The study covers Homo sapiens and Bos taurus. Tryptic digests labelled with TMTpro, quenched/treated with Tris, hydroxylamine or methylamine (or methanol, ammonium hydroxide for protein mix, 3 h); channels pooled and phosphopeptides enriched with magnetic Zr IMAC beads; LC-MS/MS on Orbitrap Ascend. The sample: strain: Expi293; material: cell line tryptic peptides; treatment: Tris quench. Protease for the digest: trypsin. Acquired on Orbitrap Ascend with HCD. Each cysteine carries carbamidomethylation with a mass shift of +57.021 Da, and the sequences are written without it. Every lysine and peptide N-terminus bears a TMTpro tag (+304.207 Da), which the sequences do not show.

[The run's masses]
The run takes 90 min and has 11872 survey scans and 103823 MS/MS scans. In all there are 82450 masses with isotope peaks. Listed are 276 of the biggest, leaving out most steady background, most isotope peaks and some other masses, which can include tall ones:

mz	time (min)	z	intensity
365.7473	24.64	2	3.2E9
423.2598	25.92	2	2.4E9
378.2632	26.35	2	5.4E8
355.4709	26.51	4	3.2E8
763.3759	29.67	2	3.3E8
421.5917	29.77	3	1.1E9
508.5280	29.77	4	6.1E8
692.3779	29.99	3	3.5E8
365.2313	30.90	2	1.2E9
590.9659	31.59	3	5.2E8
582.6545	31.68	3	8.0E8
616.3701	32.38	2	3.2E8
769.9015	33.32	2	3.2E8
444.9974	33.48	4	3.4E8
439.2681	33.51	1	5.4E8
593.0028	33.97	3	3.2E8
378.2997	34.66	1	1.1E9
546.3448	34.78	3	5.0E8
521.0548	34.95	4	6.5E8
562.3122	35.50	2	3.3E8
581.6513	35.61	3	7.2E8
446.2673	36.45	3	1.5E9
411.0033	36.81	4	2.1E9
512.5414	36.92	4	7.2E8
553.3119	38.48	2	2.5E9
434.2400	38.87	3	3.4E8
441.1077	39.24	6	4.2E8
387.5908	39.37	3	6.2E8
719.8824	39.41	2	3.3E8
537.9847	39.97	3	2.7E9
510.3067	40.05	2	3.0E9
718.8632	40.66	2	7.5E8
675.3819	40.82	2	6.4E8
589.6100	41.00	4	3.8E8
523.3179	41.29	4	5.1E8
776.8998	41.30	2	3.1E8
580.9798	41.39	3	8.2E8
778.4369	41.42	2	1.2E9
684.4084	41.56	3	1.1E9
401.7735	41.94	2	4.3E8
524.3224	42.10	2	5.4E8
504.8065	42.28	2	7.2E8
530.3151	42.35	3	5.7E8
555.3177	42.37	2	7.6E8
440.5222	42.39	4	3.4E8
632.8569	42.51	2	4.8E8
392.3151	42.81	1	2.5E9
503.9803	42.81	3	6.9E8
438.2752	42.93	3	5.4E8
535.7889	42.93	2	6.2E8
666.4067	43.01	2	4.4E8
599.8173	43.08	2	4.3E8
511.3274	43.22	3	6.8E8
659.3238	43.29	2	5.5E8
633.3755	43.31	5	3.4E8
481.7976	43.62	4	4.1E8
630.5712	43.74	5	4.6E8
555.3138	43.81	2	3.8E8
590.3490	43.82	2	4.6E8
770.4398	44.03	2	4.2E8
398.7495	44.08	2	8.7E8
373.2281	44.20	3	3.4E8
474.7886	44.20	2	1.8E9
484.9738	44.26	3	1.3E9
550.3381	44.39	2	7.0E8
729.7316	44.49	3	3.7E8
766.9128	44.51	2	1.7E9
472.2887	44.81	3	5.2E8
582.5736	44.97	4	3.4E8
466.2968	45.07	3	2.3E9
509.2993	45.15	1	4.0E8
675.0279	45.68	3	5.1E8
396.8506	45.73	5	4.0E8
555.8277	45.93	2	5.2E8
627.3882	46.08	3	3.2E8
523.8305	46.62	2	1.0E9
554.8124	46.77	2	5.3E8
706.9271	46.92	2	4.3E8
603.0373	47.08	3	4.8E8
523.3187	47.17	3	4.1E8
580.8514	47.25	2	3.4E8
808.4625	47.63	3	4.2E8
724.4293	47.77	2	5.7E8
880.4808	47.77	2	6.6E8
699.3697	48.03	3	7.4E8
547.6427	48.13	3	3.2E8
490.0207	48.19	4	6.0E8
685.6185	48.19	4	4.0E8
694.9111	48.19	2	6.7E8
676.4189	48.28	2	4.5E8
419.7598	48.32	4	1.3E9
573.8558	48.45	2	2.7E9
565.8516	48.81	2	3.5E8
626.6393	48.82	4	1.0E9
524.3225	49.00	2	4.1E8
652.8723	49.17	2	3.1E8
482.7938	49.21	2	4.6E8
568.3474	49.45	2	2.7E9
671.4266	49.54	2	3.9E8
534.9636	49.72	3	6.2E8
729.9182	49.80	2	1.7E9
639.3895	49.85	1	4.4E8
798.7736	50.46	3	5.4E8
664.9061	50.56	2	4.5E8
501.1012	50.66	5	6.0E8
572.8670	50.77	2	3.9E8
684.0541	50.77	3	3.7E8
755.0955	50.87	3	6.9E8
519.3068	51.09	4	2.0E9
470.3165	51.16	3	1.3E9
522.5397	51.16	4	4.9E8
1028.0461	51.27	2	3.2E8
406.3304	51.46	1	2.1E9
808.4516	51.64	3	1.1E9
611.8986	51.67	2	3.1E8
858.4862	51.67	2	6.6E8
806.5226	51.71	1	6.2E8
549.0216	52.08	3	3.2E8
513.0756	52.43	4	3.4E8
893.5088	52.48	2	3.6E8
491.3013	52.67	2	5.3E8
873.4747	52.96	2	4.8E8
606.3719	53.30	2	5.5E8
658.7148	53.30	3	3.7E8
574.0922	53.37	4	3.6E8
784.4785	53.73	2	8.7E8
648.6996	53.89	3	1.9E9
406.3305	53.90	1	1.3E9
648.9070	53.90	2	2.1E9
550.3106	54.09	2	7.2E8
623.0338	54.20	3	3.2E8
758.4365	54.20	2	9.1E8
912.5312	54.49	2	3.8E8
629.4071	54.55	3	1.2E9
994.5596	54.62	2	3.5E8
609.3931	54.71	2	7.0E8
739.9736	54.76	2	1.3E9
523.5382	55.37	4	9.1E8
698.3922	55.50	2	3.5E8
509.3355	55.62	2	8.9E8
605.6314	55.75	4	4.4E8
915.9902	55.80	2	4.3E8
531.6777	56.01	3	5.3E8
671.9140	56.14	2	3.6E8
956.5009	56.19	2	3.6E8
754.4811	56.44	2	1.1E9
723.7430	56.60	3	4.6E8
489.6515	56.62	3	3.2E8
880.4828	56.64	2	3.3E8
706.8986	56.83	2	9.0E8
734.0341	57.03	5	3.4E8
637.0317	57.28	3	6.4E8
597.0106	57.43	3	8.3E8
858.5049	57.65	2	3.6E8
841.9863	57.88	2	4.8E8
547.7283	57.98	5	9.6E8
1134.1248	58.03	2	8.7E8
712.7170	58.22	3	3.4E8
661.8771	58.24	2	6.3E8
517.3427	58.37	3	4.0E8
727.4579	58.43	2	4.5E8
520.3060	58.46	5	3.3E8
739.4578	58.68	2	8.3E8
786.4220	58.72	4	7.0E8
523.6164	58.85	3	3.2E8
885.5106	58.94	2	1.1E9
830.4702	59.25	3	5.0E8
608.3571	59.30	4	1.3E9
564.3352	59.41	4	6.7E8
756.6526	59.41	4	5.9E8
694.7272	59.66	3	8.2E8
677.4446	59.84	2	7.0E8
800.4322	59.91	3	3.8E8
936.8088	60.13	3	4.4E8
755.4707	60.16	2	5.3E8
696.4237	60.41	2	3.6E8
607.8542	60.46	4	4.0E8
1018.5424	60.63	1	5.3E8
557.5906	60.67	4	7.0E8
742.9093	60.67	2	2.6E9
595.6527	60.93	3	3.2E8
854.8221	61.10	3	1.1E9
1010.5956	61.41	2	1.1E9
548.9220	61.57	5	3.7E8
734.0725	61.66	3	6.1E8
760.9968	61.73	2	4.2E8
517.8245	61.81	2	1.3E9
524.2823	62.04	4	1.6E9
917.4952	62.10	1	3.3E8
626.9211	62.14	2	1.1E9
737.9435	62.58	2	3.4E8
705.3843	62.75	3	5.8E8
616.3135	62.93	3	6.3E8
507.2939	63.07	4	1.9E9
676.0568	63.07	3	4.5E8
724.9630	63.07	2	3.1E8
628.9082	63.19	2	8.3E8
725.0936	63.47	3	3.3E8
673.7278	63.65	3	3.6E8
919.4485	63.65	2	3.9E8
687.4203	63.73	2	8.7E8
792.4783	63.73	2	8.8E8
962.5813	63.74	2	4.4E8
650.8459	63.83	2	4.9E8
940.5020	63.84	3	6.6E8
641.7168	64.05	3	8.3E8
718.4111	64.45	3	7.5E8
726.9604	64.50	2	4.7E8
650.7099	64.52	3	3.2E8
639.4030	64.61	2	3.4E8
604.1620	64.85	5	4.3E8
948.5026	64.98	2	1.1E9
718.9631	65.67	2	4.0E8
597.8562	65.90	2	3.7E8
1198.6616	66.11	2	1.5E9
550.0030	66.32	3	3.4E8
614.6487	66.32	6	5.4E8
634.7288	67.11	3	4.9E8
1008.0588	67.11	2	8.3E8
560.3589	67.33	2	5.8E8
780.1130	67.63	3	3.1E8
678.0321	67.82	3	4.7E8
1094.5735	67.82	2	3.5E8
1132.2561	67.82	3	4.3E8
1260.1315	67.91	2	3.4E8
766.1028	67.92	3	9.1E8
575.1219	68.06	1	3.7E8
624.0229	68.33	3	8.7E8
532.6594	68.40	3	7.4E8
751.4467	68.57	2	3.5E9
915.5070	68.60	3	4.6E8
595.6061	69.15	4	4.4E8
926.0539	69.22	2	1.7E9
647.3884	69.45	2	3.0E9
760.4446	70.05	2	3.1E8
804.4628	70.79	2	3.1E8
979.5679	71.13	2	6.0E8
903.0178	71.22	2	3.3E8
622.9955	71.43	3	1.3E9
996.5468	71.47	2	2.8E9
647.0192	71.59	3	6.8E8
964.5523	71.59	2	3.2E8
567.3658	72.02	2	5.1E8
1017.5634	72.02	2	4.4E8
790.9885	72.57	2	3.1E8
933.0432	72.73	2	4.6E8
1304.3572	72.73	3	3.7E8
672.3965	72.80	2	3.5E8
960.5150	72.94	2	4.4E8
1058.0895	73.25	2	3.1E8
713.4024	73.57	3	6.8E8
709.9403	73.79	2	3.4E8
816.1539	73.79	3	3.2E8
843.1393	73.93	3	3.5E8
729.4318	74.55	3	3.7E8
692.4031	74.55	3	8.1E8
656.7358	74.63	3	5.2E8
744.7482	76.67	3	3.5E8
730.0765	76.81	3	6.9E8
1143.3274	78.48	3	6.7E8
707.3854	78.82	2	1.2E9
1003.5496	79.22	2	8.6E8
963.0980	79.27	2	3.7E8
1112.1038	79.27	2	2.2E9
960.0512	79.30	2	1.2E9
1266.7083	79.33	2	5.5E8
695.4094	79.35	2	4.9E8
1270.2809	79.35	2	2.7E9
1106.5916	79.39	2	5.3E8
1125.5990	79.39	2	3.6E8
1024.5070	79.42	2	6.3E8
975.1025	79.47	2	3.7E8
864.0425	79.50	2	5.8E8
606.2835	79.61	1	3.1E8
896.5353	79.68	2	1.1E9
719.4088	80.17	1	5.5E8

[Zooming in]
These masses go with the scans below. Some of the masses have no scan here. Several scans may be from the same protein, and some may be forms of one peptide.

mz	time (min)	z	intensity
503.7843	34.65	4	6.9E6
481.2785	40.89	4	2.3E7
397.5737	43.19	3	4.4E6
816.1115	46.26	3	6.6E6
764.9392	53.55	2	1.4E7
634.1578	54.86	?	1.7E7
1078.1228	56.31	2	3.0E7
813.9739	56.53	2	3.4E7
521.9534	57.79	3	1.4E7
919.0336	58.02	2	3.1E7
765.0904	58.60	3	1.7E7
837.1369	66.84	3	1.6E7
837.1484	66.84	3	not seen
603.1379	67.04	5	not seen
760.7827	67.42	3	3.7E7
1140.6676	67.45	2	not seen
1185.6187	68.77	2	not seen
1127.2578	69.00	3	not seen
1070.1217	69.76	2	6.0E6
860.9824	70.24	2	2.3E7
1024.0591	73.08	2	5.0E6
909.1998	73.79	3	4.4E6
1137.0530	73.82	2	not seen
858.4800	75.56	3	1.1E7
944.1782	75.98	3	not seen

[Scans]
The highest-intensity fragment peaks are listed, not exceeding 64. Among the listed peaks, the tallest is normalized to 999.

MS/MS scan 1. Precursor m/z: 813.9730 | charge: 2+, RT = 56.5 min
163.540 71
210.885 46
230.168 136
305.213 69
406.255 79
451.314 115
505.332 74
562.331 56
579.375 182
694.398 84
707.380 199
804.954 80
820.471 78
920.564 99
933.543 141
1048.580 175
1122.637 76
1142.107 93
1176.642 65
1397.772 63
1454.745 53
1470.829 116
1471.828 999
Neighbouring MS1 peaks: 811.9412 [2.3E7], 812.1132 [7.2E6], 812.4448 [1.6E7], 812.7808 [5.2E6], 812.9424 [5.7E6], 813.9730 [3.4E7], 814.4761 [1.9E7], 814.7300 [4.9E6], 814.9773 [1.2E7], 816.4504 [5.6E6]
Possible sequences:
* TVSDLIDQK [0.99]
Protein: Eukaryotic translation initiation factor 3 subunit L (EIF3L, Q9Y262)
Annotation: 707.380 [b4]; 579.375 [y2]; 1048.580 [b7]; 933.543 [b6]; 451.314 [y1]; 920.564 [y5]; 694.398 [y3]; 804.954 [prec-H2O++]; 406.255 [b1]; 820.471 [b5]; 1122.637 [y7]; 505.332 [b2]; 305.213 [cleaved tag]; 1176.642 [b8]

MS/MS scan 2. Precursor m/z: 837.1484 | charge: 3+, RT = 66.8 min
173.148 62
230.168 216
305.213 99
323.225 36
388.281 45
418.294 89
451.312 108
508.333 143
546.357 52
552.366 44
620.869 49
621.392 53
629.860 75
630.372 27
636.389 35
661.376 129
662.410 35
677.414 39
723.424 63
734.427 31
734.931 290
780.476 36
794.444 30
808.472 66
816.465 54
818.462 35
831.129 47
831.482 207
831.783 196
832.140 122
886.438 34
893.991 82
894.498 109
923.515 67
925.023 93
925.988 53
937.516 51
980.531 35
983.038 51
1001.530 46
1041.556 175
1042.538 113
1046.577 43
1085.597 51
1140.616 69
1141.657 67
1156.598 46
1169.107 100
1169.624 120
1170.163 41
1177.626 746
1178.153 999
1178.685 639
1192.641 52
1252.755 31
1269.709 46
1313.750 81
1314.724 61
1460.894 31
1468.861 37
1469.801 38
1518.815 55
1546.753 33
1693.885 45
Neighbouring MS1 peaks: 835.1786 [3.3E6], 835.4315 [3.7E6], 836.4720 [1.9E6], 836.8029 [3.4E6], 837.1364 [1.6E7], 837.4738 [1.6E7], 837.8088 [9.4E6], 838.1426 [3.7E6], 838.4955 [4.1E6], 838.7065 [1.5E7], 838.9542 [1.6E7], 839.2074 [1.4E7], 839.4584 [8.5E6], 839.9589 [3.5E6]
Possible sequences:
* LQDFKLDFGNSQGK [0.90]
Protein: Gamma-glutamylcyclotransferase (GGCT, O75223)
Annotation: 734.931 [b7++]; 831.482 [prec-NH3+++]; 1041.556 [y7]; 508.333 [y2]; 661.376 [b3]; 894.498 [y6]; 451.312 [y1]; 305.213 [cleaved tag]; 925.023 [y11++]; 418.294 [b1]; 893.991 [b10++]; 808.472 [b8++]; 723.424 [y4]; 546.357 [b2]; 937.516 [b11++]; 620.869 [b5++]; 831.129 [prec-H2O+++]; 1156.598 [y8]; 1001.530 [b12++]; 1046.577 [y13++]; 677.414 [b6++]; 1468.861 [b7]; 636.389 [y3]

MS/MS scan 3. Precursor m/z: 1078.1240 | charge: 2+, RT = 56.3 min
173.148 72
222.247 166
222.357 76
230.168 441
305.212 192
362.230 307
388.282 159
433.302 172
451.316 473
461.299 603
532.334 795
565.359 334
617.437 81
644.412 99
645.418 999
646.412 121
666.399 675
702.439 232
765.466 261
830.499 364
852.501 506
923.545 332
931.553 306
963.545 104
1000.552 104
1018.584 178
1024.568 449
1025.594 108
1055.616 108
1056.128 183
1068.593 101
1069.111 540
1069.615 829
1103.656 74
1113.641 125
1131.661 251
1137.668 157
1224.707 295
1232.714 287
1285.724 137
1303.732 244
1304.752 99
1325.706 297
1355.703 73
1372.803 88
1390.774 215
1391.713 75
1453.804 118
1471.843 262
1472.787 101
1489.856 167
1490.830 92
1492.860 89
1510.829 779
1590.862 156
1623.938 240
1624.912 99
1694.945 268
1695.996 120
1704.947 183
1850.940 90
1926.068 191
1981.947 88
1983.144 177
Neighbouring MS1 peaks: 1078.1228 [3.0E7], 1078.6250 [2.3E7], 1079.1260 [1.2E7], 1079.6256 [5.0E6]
Possible sequences:
* GVAIGQTSLTASVTNK [0.99]
Protein: Nuclear pore membrane glycoprotein 210 (NUP210, Q8TEM1)
Annotation: 645.418 [b4]; 1069.615 [prec-NH3++]; 532.334 [b3]; 1510.829 [y12]; 666.399 [y3]; 461.299 [b2]; 1069.111 [prec-H2O++]; 852.501 [y5]; 451.316 [y1]; 1024.568 [y7]; 830.499 [b6]; 565.359 [y2]; 923.545 [y6]; 362.230 [b1]; 931.553 [b7]; 1224.707 [y9]; 1232.714 [b10]; 1694.945 [y14]; 1471.843 [b13-H2O]; 765.466 [y4]; 1131.661 [b9]; 1303.732 [b11]; 1623.938 [y13]; 702.439 [b5]; 1390.774 [b12]; 305.212 [cleaved tag]; 1704.947 [b15]; 1018.584 [b8]; 433.302 [a2]; 1489.856 [b13]; 1137.668 [y8]; 1590.862 [b14]; 1285.724 [b11-H2O]; 1113.641 [b9-H2O]; 1453.804 [y11]; 1000.552 [b8-H2O]; 1472.787 [b13-NH3]

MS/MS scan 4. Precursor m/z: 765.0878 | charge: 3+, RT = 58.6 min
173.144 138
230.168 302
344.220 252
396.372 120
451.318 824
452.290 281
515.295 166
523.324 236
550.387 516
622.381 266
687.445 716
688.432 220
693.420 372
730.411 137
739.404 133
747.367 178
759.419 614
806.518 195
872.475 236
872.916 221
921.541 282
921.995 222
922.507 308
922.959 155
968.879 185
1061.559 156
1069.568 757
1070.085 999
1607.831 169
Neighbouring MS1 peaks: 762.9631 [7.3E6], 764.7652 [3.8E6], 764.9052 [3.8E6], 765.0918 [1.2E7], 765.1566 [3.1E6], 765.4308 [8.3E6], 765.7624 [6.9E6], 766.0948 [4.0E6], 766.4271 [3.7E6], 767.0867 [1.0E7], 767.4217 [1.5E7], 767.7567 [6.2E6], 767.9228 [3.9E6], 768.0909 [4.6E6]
Possible sequences:
* FAVALDSEQNNIHVK [0.99]
Protein: Transcription elongation factor SPT5 (SUPT5H, O00267)
Annotation: 451.318 [y1]; 687.445 [y3]; 759.419 [prec-NH3+++]; 550.387 [y2]; 693.420 [b4]; 921.541 [b6]; 452.290 [b1]; 622.381 [b3]; 523.324 [b2]; 921.995 [b14++]; 806.518 [b5]

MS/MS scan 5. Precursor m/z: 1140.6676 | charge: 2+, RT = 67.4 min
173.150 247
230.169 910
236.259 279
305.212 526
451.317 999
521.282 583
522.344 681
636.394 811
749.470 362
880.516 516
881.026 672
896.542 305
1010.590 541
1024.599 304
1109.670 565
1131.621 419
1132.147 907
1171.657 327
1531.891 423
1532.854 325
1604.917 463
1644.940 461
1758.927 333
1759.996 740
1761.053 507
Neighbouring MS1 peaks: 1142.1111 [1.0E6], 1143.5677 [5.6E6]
Possible sequences:
* TDGKVFQFLNAK [0.99]
Protein: Large ribosomal subunit protein eL24 (RPL24, P83731)
Annotation: 451.317 [y1]; 1132.147 [prec-NH3++]; 636.394 [y3]; 522.344 [y2]; 521.282 [b2]; 1109.670 [b5]; 1010.590 [b4]; 305.212 [cleaved tag]; 1644.940 [b9]; 749.470 [y4]; 1171.657 [y7]; 896.542 [y5]; 1024.599 [y6]

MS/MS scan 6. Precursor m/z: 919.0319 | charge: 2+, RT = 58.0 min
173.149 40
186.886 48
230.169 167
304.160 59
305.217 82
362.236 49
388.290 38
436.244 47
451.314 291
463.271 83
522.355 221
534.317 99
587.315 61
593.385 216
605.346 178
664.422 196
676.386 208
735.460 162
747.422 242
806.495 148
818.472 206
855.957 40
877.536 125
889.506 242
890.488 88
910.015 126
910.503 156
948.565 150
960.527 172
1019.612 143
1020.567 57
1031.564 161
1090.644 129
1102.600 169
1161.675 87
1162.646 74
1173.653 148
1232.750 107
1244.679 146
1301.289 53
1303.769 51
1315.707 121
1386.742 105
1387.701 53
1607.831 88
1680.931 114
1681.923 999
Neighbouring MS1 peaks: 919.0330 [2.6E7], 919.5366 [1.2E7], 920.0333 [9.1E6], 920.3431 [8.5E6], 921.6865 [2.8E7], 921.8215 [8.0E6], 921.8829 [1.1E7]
Possible sequences:
* PLTWSAAAAAAAK [0.90]
Annotation: 451.314 [y1]; 889.506 [b5]; 522.355 [y2]; 593.385 [y3]; 664.422 [y4]; 960.527 [b6]; 1102.600 [b8]; 735.460 [y5]; 1031.564 [b7]; 910.503 [prec-NH3++]; 948.565 [y8]; 1173.653 [b9]; 806.495 [y6]; 1244.679 [b10]; 910.015 [prec-H2O++]; 877.536 [y7]; 1315.707 [b11]; 1386.742 [b12]

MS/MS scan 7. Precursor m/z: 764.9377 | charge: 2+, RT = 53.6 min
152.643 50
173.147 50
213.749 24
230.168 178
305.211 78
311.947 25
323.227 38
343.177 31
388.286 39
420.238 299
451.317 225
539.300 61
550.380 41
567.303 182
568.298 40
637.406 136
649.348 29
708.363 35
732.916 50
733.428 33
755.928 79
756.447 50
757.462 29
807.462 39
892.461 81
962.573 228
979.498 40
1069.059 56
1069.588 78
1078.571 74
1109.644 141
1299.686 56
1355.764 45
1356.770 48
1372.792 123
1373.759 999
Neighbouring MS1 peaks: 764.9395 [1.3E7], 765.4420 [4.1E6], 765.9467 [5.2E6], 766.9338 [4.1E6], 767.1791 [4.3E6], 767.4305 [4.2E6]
Possible sequences:
* DFPVESVK [0.99]
Protein: Pinin (PNN, Q9H307)
Annotation: 420.238 [b1]; 962.573 [y6]; 451.317 [y1]; 567.303 [b2]; 1109.644 [y7]; 637.406 [y3]; 892.461 [b5]; 755.928 [prec-H2O++]; 305.211 [cleaved tag]; 1078.571 [b7]; 550.380 [y2]; 979.498 [b6]

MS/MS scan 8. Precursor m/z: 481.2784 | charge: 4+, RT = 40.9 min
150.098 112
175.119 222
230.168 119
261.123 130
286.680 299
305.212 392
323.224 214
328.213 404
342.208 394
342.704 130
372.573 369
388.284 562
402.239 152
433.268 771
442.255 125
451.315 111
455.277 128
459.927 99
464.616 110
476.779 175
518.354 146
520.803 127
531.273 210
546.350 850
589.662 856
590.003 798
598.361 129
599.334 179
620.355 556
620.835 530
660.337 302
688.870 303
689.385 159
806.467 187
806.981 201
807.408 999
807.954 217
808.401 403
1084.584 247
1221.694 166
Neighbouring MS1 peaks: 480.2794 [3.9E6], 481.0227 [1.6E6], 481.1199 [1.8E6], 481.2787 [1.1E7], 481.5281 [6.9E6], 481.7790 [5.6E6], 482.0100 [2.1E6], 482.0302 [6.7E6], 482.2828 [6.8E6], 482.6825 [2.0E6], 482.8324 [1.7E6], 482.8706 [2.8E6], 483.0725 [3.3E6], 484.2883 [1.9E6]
Possible sequences:
* QIHKFEELNR [0.99]
Protein: Eukaryotic translation initiation factor 3 subunit L (EIF3L, Q9Y262)
Annotation: 807.408 [y6]; 546.350 [b2]; 433.268 [b1]; 620.355 [y7++]; 342.208 [b3++]; 305.212 [cleaved tag]; 372.573 [b4+++]; 688.870 [y8++]; 660.337 [y5]; 175.119 [y1]; 531.273 [y4]; 476.779 [prec-H2O++++]; 1221.694 [y7-H2O]; 402.239 [y3]; 518.354 [a2]; 464.616 [b6+++]

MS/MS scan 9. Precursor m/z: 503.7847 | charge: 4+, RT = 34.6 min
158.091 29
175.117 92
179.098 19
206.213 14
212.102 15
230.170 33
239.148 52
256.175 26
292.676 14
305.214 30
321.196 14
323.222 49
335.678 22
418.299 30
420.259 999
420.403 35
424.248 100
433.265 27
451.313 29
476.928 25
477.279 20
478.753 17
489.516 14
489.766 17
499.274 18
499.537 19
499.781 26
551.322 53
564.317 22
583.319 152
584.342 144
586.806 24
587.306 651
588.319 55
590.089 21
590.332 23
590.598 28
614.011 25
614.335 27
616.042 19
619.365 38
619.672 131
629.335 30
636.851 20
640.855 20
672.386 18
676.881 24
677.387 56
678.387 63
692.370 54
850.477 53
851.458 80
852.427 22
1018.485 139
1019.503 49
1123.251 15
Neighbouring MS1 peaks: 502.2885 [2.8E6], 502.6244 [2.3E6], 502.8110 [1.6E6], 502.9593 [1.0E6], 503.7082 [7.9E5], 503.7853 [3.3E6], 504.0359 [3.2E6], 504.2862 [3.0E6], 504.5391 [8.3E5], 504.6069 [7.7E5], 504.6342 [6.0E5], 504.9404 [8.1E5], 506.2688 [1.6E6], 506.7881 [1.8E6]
Possible sequences:
* LTGRDPNDVRPIQAR [0.90]
Protein: Pinin (PNN, Q9H307)
Annotation: 420.259 [y7++]; 587.306 [b8++]; 583.319 [y10++]; 584.342 [y5]; 424.248 [b5++]; 175.117 [y1]; 418.299 [b1]; 305.214 [cleaved tag]; 158.091 [y1-NH3]; 256.175 [int(VR)]; 476.928 [b10+++]; 179.098 [y3-NH3++]; 212.102 [int(PN)]; 292.676 [y5++]

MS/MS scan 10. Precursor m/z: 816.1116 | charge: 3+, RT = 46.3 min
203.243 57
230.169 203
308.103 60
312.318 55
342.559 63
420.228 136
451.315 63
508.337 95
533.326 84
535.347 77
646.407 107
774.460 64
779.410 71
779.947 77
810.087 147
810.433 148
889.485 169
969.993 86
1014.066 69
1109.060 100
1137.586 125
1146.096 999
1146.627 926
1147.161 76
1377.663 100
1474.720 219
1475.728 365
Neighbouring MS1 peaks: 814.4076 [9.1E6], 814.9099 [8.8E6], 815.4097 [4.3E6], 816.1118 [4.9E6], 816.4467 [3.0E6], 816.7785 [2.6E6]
Possible sequences:
* DLIQDQNMDEKGK [0.99]
Protein: Pinin (PNN, Q9H307)
Annotation: 889.485 [b5]; 810.433 [prec-NH3+++]; 646.407 [b3]; 1377.663 [b9]; 508.337 [y2]; 969.993 [b11++]; 533.326 [b2]; 535.347 [y4++]; 1014.066 [y12++]; 774.460 [b4]; 451.315 [y1]

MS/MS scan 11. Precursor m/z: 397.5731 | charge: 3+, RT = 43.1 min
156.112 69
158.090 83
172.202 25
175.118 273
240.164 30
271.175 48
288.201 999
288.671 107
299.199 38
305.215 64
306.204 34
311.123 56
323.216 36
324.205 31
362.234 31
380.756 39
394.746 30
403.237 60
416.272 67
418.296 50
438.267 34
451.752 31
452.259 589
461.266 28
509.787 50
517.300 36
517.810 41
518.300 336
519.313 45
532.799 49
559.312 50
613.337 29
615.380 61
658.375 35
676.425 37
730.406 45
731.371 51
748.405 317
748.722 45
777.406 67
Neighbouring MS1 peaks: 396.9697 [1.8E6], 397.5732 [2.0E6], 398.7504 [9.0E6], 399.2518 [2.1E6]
Possible sequences:
* RDVLDLR [0.95]
Protein: Nuclear pore membrane glycoprotein 210 (NUP210, Q8TEM1)
Annotation: 288.201 [y2]; 452.259 [b5++]; 175.118 [y1]; 288.671 [b2++]; 158.090 [y1-NH3]; 305.215 [cleaved tag]; 615.380 [y5]; 403.237 [y3]; 559.312 [b2-NH3]; 271.175 [y2-NH3]; 730.406 [y6]; 658.375 [b3-NH3]; 394.746 [b4++]

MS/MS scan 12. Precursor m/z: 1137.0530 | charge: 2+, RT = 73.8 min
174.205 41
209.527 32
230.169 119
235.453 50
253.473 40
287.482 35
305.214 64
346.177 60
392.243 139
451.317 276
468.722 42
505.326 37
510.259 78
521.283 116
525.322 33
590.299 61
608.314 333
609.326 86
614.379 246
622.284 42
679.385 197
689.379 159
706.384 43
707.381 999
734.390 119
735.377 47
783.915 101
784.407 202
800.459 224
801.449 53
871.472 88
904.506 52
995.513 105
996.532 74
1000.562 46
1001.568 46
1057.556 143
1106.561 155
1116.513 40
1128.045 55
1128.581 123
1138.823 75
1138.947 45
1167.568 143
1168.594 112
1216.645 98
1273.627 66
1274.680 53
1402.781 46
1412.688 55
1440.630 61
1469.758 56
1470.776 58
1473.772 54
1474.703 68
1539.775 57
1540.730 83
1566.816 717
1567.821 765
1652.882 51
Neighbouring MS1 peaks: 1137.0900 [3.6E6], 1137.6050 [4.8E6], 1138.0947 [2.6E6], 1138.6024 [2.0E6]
Possible sequences:
* SLGGDVASDGDFLIFEGNR [0.90]
Protein: Transcription elongation factor SPT5 (SUPT5H, O00267)
Annotation: 1106.561 [b9]; 1167.568 [y10]; 392.243 [b1]; 1128.581 [prec-NH3++]; 734.390 [b5]; 995.513 [y8]; 305.214 [cleaved tag]; 346.177 [y3]; 1128.045 [prec-H2O++]; 904.506 [b7]; 735.377 [y6]; 622.284 [y5]; 505.326 [b2]
Likely interfering peptide: SESVPPVTDWAWYK (2+, m/z 1137.09): 451.317 [y1]; 521.283 [b2]; 608.314 [b3]; 614.379 [y2]; 707.381 [b4]; 800.459 [y3]; 1469.758 [y9]; 1566.816 [y10]

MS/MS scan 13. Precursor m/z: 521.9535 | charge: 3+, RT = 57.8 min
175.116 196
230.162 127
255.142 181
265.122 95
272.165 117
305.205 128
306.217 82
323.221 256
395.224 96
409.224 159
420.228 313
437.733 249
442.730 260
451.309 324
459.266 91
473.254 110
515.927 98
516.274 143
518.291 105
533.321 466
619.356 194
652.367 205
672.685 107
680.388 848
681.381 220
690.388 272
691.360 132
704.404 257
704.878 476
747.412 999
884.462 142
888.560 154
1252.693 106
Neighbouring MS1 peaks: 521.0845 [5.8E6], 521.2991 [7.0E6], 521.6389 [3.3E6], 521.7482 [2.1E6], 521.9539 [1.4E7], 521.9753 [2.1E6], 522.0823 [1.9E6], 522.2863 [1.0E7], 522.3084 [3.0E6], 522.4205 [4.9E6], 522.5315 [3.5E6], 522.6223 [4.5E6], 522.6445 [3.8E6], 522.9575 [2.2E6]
Possible sequences:
* DLFHGATFVPR [0.99]
Protein: Large ribosomal subunit protein mL38 (MRPL38, Q96DV4)
Annotation: 747.412 [y7]; 680.388 [b3]; 533.321 [b2]; 690.388 [y6]; 442.730 [y8++]; 437.733 [b5++]; 175.116 [y1]; 619.356 [y5]; 255.142 [y2-NH3]; 409.224 [b4++]; 516.274 [y9++]; 884.462 [y8]; 272.165 [y2]; 473.254 [b6++]

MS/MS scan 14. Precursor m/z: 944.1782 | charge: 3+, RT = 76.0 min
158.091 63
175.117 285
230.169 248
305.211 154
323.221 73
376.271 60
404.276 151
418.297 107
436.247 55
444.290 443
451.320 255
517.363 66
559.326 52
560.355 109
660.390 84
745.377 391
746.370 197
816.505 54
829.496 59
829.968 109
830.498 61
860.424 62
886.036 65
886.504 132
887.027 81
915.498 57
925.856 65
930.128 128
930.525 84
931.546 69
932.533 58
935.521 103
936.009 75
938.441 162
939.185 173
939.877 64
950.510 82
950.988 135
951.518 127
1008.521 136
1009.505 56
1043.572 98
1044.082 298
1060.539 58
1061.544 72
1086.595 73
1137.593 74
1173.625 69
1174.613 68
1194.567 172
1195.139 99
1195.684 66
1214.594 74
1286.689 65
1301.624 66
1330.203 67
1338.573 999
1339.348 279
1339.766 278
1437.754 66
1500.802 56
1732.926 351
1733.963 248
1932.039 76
Possible sequences:
* VILGEDREATGVLLSIDGEDGIVR [0.99]
Protein: Transcription elongation factor SPT5 (SUPT5H, O00267)
Annotation: 444.290 [y4]; 745.377 [y7]; 175.117 [y1]; 305.211 [cleaved tag]; 404.276 [b1]; 1043.572 [b17++]; 950.510 [y18++]; 1061.544 [y10 13C]; 931.546 [b6]; 1173.625 [y11]; 517.363 [b2]; 1286.689 [y12]; 886.036 [b14++]; 158.091 [y1-NH3]; 860.424 [y8]; 1060.539 [y10]; 816.505 [b5]; 559.326 [y5]

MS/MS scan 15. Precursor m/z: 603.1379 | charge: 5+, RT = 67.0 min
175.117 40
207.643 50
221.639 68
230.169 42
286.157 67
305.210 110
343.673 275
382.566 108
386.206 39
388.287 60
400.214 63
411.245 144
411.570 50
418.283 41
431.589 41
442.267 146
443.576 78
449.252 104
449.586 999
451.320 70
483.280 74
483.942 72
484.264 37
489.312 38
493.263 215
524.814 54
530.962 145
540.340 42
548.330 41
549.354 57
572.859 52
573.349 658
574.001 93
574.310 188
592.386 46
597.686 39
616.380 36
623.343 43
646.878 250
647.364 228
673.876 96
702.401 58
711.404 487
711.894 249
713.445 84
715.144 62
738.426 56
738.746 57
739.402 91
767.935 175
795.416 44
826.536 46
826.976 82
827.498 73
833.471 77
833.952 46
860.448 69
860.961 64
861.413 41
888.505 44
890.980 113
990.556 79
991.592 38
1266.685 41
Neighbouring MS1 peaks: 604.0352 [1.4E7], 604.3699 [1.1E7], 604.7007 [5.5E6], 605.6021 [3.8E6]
Possible sequences:
* HEDLKDMLEFPAQELRK [0.99]
Protein: Transcription elongation factor SPT5 (SUPT5H, O00267)
Annotation: 449.586 [b6+++]; 573.349 [y7++]; 711.404 [y9++]; 343.673 [b3++]; 646.878 [y8++]; 493.263 [b7+++]; 767.935 [y10++]; 442.267 [b1]; 530.962 [b8+++]; 411.245 [b5+++]; 890.980 [y12++]; 305.210 [cleaved tag]; 382.566 [y7+++]; 673.876 [b6++]; 739.402 [b7++]; 833.471 [y11++]; 451.320 [y1]; 860.448 [b9++]; 221.639 [b1++]; 286.157 [b2++]; 400.214 [b4++]; 702.401 [y9-H2O++]; 738.426 [y13+++]; 524.814 [y6++]; 548.330 [int(KD)]; 431.589 [y8+++]; 489.312 [y5++]; 616.380 [b5++]

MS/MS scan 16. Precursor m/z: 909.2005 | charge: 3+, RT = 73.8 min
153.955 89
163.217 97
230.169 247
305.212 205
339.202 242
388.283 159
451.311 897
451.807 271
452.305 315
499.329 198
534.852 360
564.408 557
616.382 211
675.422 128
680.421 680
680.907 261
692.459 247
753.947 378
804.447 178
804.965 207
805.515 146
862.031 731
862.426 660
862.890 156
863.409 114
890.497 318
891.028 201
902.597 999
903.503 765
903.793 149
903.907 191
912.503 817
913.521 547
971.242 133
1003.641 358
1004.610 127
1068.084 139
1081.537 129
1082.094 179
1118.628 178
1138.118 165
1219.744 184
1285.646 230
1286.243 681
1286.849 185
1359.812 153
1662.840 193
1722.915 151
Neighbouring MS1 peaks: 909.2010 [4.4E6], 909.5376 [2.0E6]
Possible sequences:
* KFIAYQFTDTPLQIK [0.99]
Protein: Transcription elongation factor SPT5 (SUPT5H, O00267)
Annotation: 902.597 [y5]; 451.311 [y1]; 912.503 [b10++]; 903.503 [b10-H2O++]; 680.421 [b6++]; 564.408 [y2]; 753.947 [b7++]; 534.852 [b4++]; 1003.641 [y6]; 451.807 [y5++]; 692.459 [y3]; 339.202 [int(PLQ)]; 616.382 [b5++]; 305.212 [cleaved tag]; 499.329 [b3++]; 1219.744 [y8]; 1359.812 [b6]; 675.422 [y3-NH3]

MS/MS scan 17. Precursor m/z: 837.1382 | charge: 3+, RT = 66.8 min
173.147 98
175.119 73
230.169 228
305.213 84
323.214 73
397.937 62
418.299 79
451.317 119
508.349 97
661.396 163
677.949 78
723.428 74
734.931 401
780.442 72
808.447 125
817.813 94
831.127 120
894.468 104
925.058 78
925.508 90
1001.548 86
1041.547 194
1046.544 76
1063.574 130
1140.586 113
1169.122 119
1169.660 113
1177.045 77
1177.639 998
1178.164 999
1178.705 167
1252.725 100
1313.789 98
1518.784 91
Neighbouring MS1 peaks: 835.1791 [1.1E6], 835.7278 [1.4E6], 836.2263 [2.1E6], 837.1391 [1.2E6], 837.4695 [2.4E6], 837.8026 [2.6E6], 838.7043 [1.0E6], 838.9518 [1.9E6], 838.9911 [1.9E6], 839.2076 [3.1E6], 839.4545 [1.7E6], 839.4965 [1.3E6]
The same precursor as scan 2 and at about the same time. Shared peaks include that scan's b1, b7++, b12++, y1, y4 and y7.
Possible sequences:
* LQDFKLDFGNSQGK [0.99]
Protein: Gamma-glutamylcyclotransferase (GGCT, O75223)
Annotation: 734.931 [b7++]; 1041.547 [y7]; 661.396 [b3]; 808.447 [b4]; 831.127 [prec-H2O+++]; 451.317 [y1]; 508.349 [y2]; 1001.548 [b12++]; 305.213 [cleaved tag]; 418.299 [b1]; 1046.544 [y13++]; 723.428 [y4]

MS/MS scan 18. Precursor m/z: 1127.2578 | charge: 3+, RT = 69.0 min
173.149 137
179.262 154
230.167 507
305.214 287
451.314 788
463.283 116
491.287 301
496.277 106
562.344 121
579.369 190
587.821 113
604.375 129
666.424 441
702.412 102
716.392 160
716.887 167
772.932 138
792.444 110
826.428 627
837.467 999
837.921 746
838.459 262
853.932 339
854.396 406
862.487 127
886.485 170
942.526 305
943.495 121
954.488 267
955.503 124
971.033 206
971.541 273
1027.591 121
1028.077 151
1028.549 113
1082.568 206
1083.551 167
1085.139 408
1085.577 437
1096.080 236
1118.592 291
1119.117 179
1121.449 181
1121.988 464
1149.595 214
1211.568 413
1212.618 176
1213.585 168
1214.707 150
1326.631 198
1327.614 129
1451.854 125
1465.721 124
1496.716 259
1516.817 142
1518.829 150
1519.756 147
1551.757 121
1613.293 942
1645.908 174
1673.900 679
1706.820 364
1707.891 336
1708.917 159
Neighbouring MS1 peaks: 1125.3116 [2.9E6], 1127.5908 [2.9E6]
Possible sequences:
* WLSTRPEVASIEPLGLDEQQCSQK [0.99]
Protein: Nuclear pore membrane glycoprotein 210 (NUP210, Q8TEM1)
Annotation: 837.467 [b12++]; 451.314 [y1]; 1673.900 [b12]; 826.428 [y4]; 1211.568 [y7]; 1706.820 [y12]; 853.932 [y12++]; 942.526 [b14++]; 491.287 [b1]; 305.214 [cleaved tag]; 971.541 [b15++ 13C]; 954.488 [y5]; 1496.716 [y10]; 1149.595 [b18++]; 1082.568 [y6]; 971.033 [b15++]; 1326.631 [y8]; 579.369 [y2]; 1645.908 [a12]; 716.392 [b10++]; 772.932 [b11++]; 604.375 [b2]; 562.344 [y2-NH3]; 1027.591 [b16++]; 587.821 [b7++]; 792.444 [b4]

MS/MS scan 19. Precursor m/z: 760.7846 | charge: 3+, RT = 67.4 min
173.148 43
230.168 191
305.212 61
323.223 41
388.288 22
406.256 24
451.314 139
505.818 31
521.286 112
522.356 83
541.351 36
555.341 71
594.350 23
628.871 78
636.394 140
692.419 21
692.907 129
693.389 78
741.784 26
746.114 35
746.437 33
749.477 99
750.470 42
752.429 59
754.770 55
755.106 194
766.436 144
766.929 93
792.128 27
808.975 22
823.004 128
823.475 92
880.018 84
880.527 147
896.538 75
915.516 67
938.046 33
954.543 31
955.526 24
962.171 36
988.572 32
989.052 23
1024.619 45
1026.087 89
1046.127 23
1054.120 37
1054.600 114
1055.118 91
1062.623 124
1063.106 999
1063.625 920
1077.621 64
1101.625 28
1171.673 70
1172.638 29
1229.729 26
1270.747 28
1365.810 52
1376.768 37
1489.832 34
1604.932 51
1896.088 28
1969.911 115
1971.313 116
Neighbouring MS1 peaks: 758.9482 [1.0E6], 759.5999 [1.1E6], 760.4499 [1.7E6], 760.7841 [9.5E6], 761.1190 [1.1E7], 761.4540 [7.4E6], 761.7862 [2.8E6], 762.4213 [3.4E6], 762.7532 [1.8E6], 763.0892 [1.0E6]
Same neutral mass as scan 5, in a different charge state and at about the same time. The peaks in common include that scan's b2, y1, y2, y3, y4, y5, y6 and y7.
Possible sequences:
* TDGKVFQFLNAK [0.99]
Protein: Large ribosomal subunit protein eL24 (RPL24, P83731)
Annotation: 755.106 [prec-NH3+++]; 880.527 [y10++]; 766.436 [b8++]; 636.394 [y3]; 451.314 [y1]; 692.907 [b7++]; 521.286 [b2]; 749.477 [y4]; 880.018 [b10++]; 522.356 [y2]; 628.871 [b6++]; 896.538 [y5]; 555.341 [b5++]; 1171.673 [y7]; 915.516 [b11++]; 305.212 [cleaved tag]; 754.770 [prec-H2O+++]; 1024.619 [y6]; 938.046 [y11++]; 505.818 [b4++]; 1270.747 [y8]; 406.256 [b1]

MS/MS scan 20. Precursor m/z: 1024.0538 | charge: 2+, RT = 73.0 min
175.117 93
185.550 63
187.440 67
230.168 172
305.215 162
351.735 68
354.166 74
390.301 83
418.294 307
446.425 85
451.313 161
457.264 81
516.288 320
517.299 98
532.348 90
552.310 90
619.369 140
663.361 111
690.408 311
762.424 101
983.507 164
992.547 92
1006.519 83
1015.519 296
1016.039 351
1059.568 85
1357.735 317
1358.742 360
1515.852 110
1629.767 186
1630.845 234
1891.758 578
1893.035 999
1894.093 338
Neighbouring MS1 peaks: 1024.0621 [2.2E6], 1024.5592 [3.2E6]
Possible sequences:
* INSAPQQIEVFPPFR [0.99]
Protein: Nuclear pore membrane glycoprotein 210 (NUP210, Q8TEM1)
Annotation: 516.288 [y4]; 690.408 [b4]; 418.294 [b1]; 619.369 [b3]; 663.361 [y5]; 762.424 [y6]; 175.117 [y1]; 390.301 [a1]

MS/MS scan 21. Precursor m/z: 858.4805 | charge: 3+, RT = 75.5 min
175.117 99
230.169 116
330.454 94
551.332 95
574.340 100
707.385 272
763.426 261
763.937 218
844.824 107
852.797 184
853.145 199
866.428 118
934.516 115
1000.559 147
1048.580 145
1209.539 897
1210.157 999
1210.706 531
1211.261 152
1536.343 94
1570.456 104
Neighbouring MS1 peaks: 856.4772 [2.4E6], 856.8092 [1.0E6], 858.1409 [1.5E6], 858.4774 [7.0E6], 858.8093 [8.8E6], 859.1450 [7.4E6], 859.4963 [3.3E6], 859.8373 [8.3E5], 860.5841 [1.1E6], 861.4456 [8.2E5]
Possible sequences:
* TVSDLIDQKVYELQASR [0.90]
Protein: Eukaryotic translation initiation factor 3 subunit L (EIF3L, Q9Y262)
Annotation: 707.385 [b4]; 763.426 [y10++]; 852.797 [prec-NH3+++]; 1000.559 [b12++]; 1048.580 [b7]; 866.428 [y7]; 574.340 [y5]; 175.117 [y1]

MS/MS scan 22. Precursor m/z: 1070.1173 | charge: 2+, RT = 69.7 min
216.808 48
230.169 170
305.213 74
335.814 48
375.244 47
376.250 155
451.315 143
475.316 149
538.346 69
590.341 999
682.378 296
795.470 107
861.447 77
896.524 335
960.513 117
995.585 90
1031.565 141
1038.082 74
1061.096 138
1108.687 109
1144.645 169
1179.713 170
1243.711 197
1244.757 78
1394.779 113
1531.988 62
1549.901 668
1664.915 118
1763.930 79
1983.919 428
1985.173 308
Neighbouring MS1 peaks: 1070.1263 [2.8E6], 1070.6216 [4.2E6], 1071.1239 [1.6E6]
Possible sequences:
* AVDPSSVALVTLGSSK [0.99]
Protein: Nuclear pore membrane glycoprotein 210 (NUP210, Q8TEM1)
Annotation: 590.341 [b3]; 1549.901 [y13]; 896.524 [y6]; 1243.711 [b10]; 1179.713 [y9]; 1144.645 [b9]; 376.250 [b1]; 475.316 [b2]; 451.315 [y1]; 1031.565 [b8]; 1061.096 [prec-H2O++]; 1664.915 [y14]; 960.513 [b7]; 1108.687 [y8]; 795.470 [y5]; 995.585 [y7]; 861.447 [b6]; 305.213 [cleaved tag]; 538.346 [y2]

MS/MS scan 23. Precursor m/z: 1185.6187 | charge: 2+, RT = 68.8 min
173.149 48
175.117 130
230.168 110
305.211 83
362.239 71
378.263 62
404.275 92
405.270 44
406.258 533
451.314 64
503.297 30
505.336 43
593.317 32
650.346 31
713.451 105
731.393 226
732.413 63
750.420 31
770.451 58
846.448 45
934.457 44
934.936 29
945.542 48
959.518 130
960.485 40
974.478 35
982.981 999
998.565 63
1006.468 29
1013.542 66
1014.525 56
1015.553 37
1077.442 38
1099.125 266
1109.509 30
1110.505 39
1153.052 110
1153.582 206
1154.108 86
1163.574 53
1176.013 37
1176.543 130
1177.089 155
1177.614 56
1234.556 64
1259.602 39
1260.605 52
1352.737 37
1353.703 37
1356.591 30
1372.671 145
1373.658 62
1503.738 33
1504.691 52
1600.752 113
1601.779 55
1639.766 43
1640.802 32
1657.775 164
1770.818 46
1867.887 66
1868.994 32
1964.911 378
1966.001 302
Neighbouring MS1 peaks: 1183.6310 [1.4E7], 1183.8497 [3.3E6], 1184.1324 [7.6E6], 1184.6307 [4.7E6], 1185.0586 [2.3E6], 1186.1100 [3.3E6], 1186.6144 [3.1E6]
Possible sequences:
* TPPLGPMPNSDIDLSNLER [0.90]
Protein: Large ribosomal subunit protein mL38 (MRPL38, Q96DV4)
Annotation: 982.981 [y18++]; 406.258 [b1]; 731.393 [y6]; 1657.775 [y15]; 1177.089 [prec-NH3++]; 1372.671 [y12]; 175.117 [y1]; 959.518 [y8]; 1600.752 [y14]; 713.451 [b4]; 305.211 [cleaved tag]; 1867.887 [y17]; 998.565 [b7]; 378.263 [a1]; 846.448 [y7]; 934.457 [y17++]; 1639.766 [y15-H2O]; 974.478 [y18-NH3++]; 1503.738 [y13]

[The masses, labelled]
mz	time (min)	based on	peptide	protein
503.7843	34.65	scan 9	LTGRDPNDVRPIQAR	PNN
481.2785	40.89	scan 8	QIHKFEELNR	EIF3L
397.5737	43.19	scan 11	RDVLDLR	NUP210
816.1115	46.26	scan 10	DLIQDQNMDEKGK	PNN
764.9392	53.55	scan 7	DFPVESVK	PNN
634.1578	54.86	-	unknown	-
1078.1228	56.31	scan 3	GVAIGQTSLTASVTNK	NUP210
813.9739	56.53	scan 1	TVSDLIDQK	EIF3L
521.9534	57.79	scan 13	DLFHGATFVPR	MRPL38
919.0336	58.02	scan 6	PLTWSAAAAAAAK	-
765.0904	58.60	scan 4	FAVALDSEQNNIHVK	SUPT5H
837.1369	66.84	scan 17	LQDFKLDFGNSQGK	GGCT
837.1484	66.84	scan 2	LQDFKLDFGNSQGK	GGCT
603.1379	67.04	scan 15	HEDLKDMLEFPAQELRK	SUPT5H
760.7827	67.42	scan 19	TDGKVFQFLNAK	RPL24
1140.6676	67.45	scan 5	TDGKVFQFLNAK	RPL24
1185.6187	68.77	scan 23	TPPLGPMPNSDIDLSNLER	MRPL38
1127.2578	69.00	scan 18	WLSTRPEVASIEPLGLDEQQCSQK	NUP210
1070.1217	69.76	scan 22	AVDPSSVALVTLGSSK	NUP210
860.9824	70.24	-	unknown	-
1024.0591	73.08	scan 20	INSAPQQIEVFPPFR	NUP210
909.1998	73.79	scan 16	KFIAYQFTDTPLQIK	SUPT5H
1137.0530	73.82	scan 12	SLGGDVASDGDFLIFEGNR	SUPT5H
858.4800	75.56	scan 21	TVSDLIDQKVYELQASR	EIF3L
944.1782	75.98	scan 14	VILGEDREATGVLLSIDGEDGIVR	SUPT5H

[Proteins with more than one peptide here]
- Scans 1, 8 and 21: 3 peptides of Eukaryotic translation initiation factor 3 subunit L (EIF3L, Q9Y262). These scans cover residues 62-78 and 546-555 of its 564 residues.
- Scans 3, 11, 18, 20 and 22: 5 peptides of Nuclear pore membrane glycoprotein 210 (NUP210, Q8TEM1). These scans cover residues 56-79, 645-660, 1048-1063, 1068-1082 and 1217-1223 of its 1887 residues.
- Scans 4, 12, 14, 15 and 16: 5 peptides of Transcription elongation factor SPT5 (SUPT5H, O00267). These scans cover residues 199-213, 347-365, 454-470, 583-597 and 1043-1066 of its 1087 residues.
- Scans 7, 9 and 10: 3 peptides of Pinin (PNN, Q9H307). These scans cover residues 29-43, 127-139 and 529-536 of its 717 residues.
- Scans 13 and 23: 2 peptides of Large ribosomal subunit protein mL38 (MRPL38, Q96DV4). These scans cover residues 29-47 and 160-170 of its 380 residues.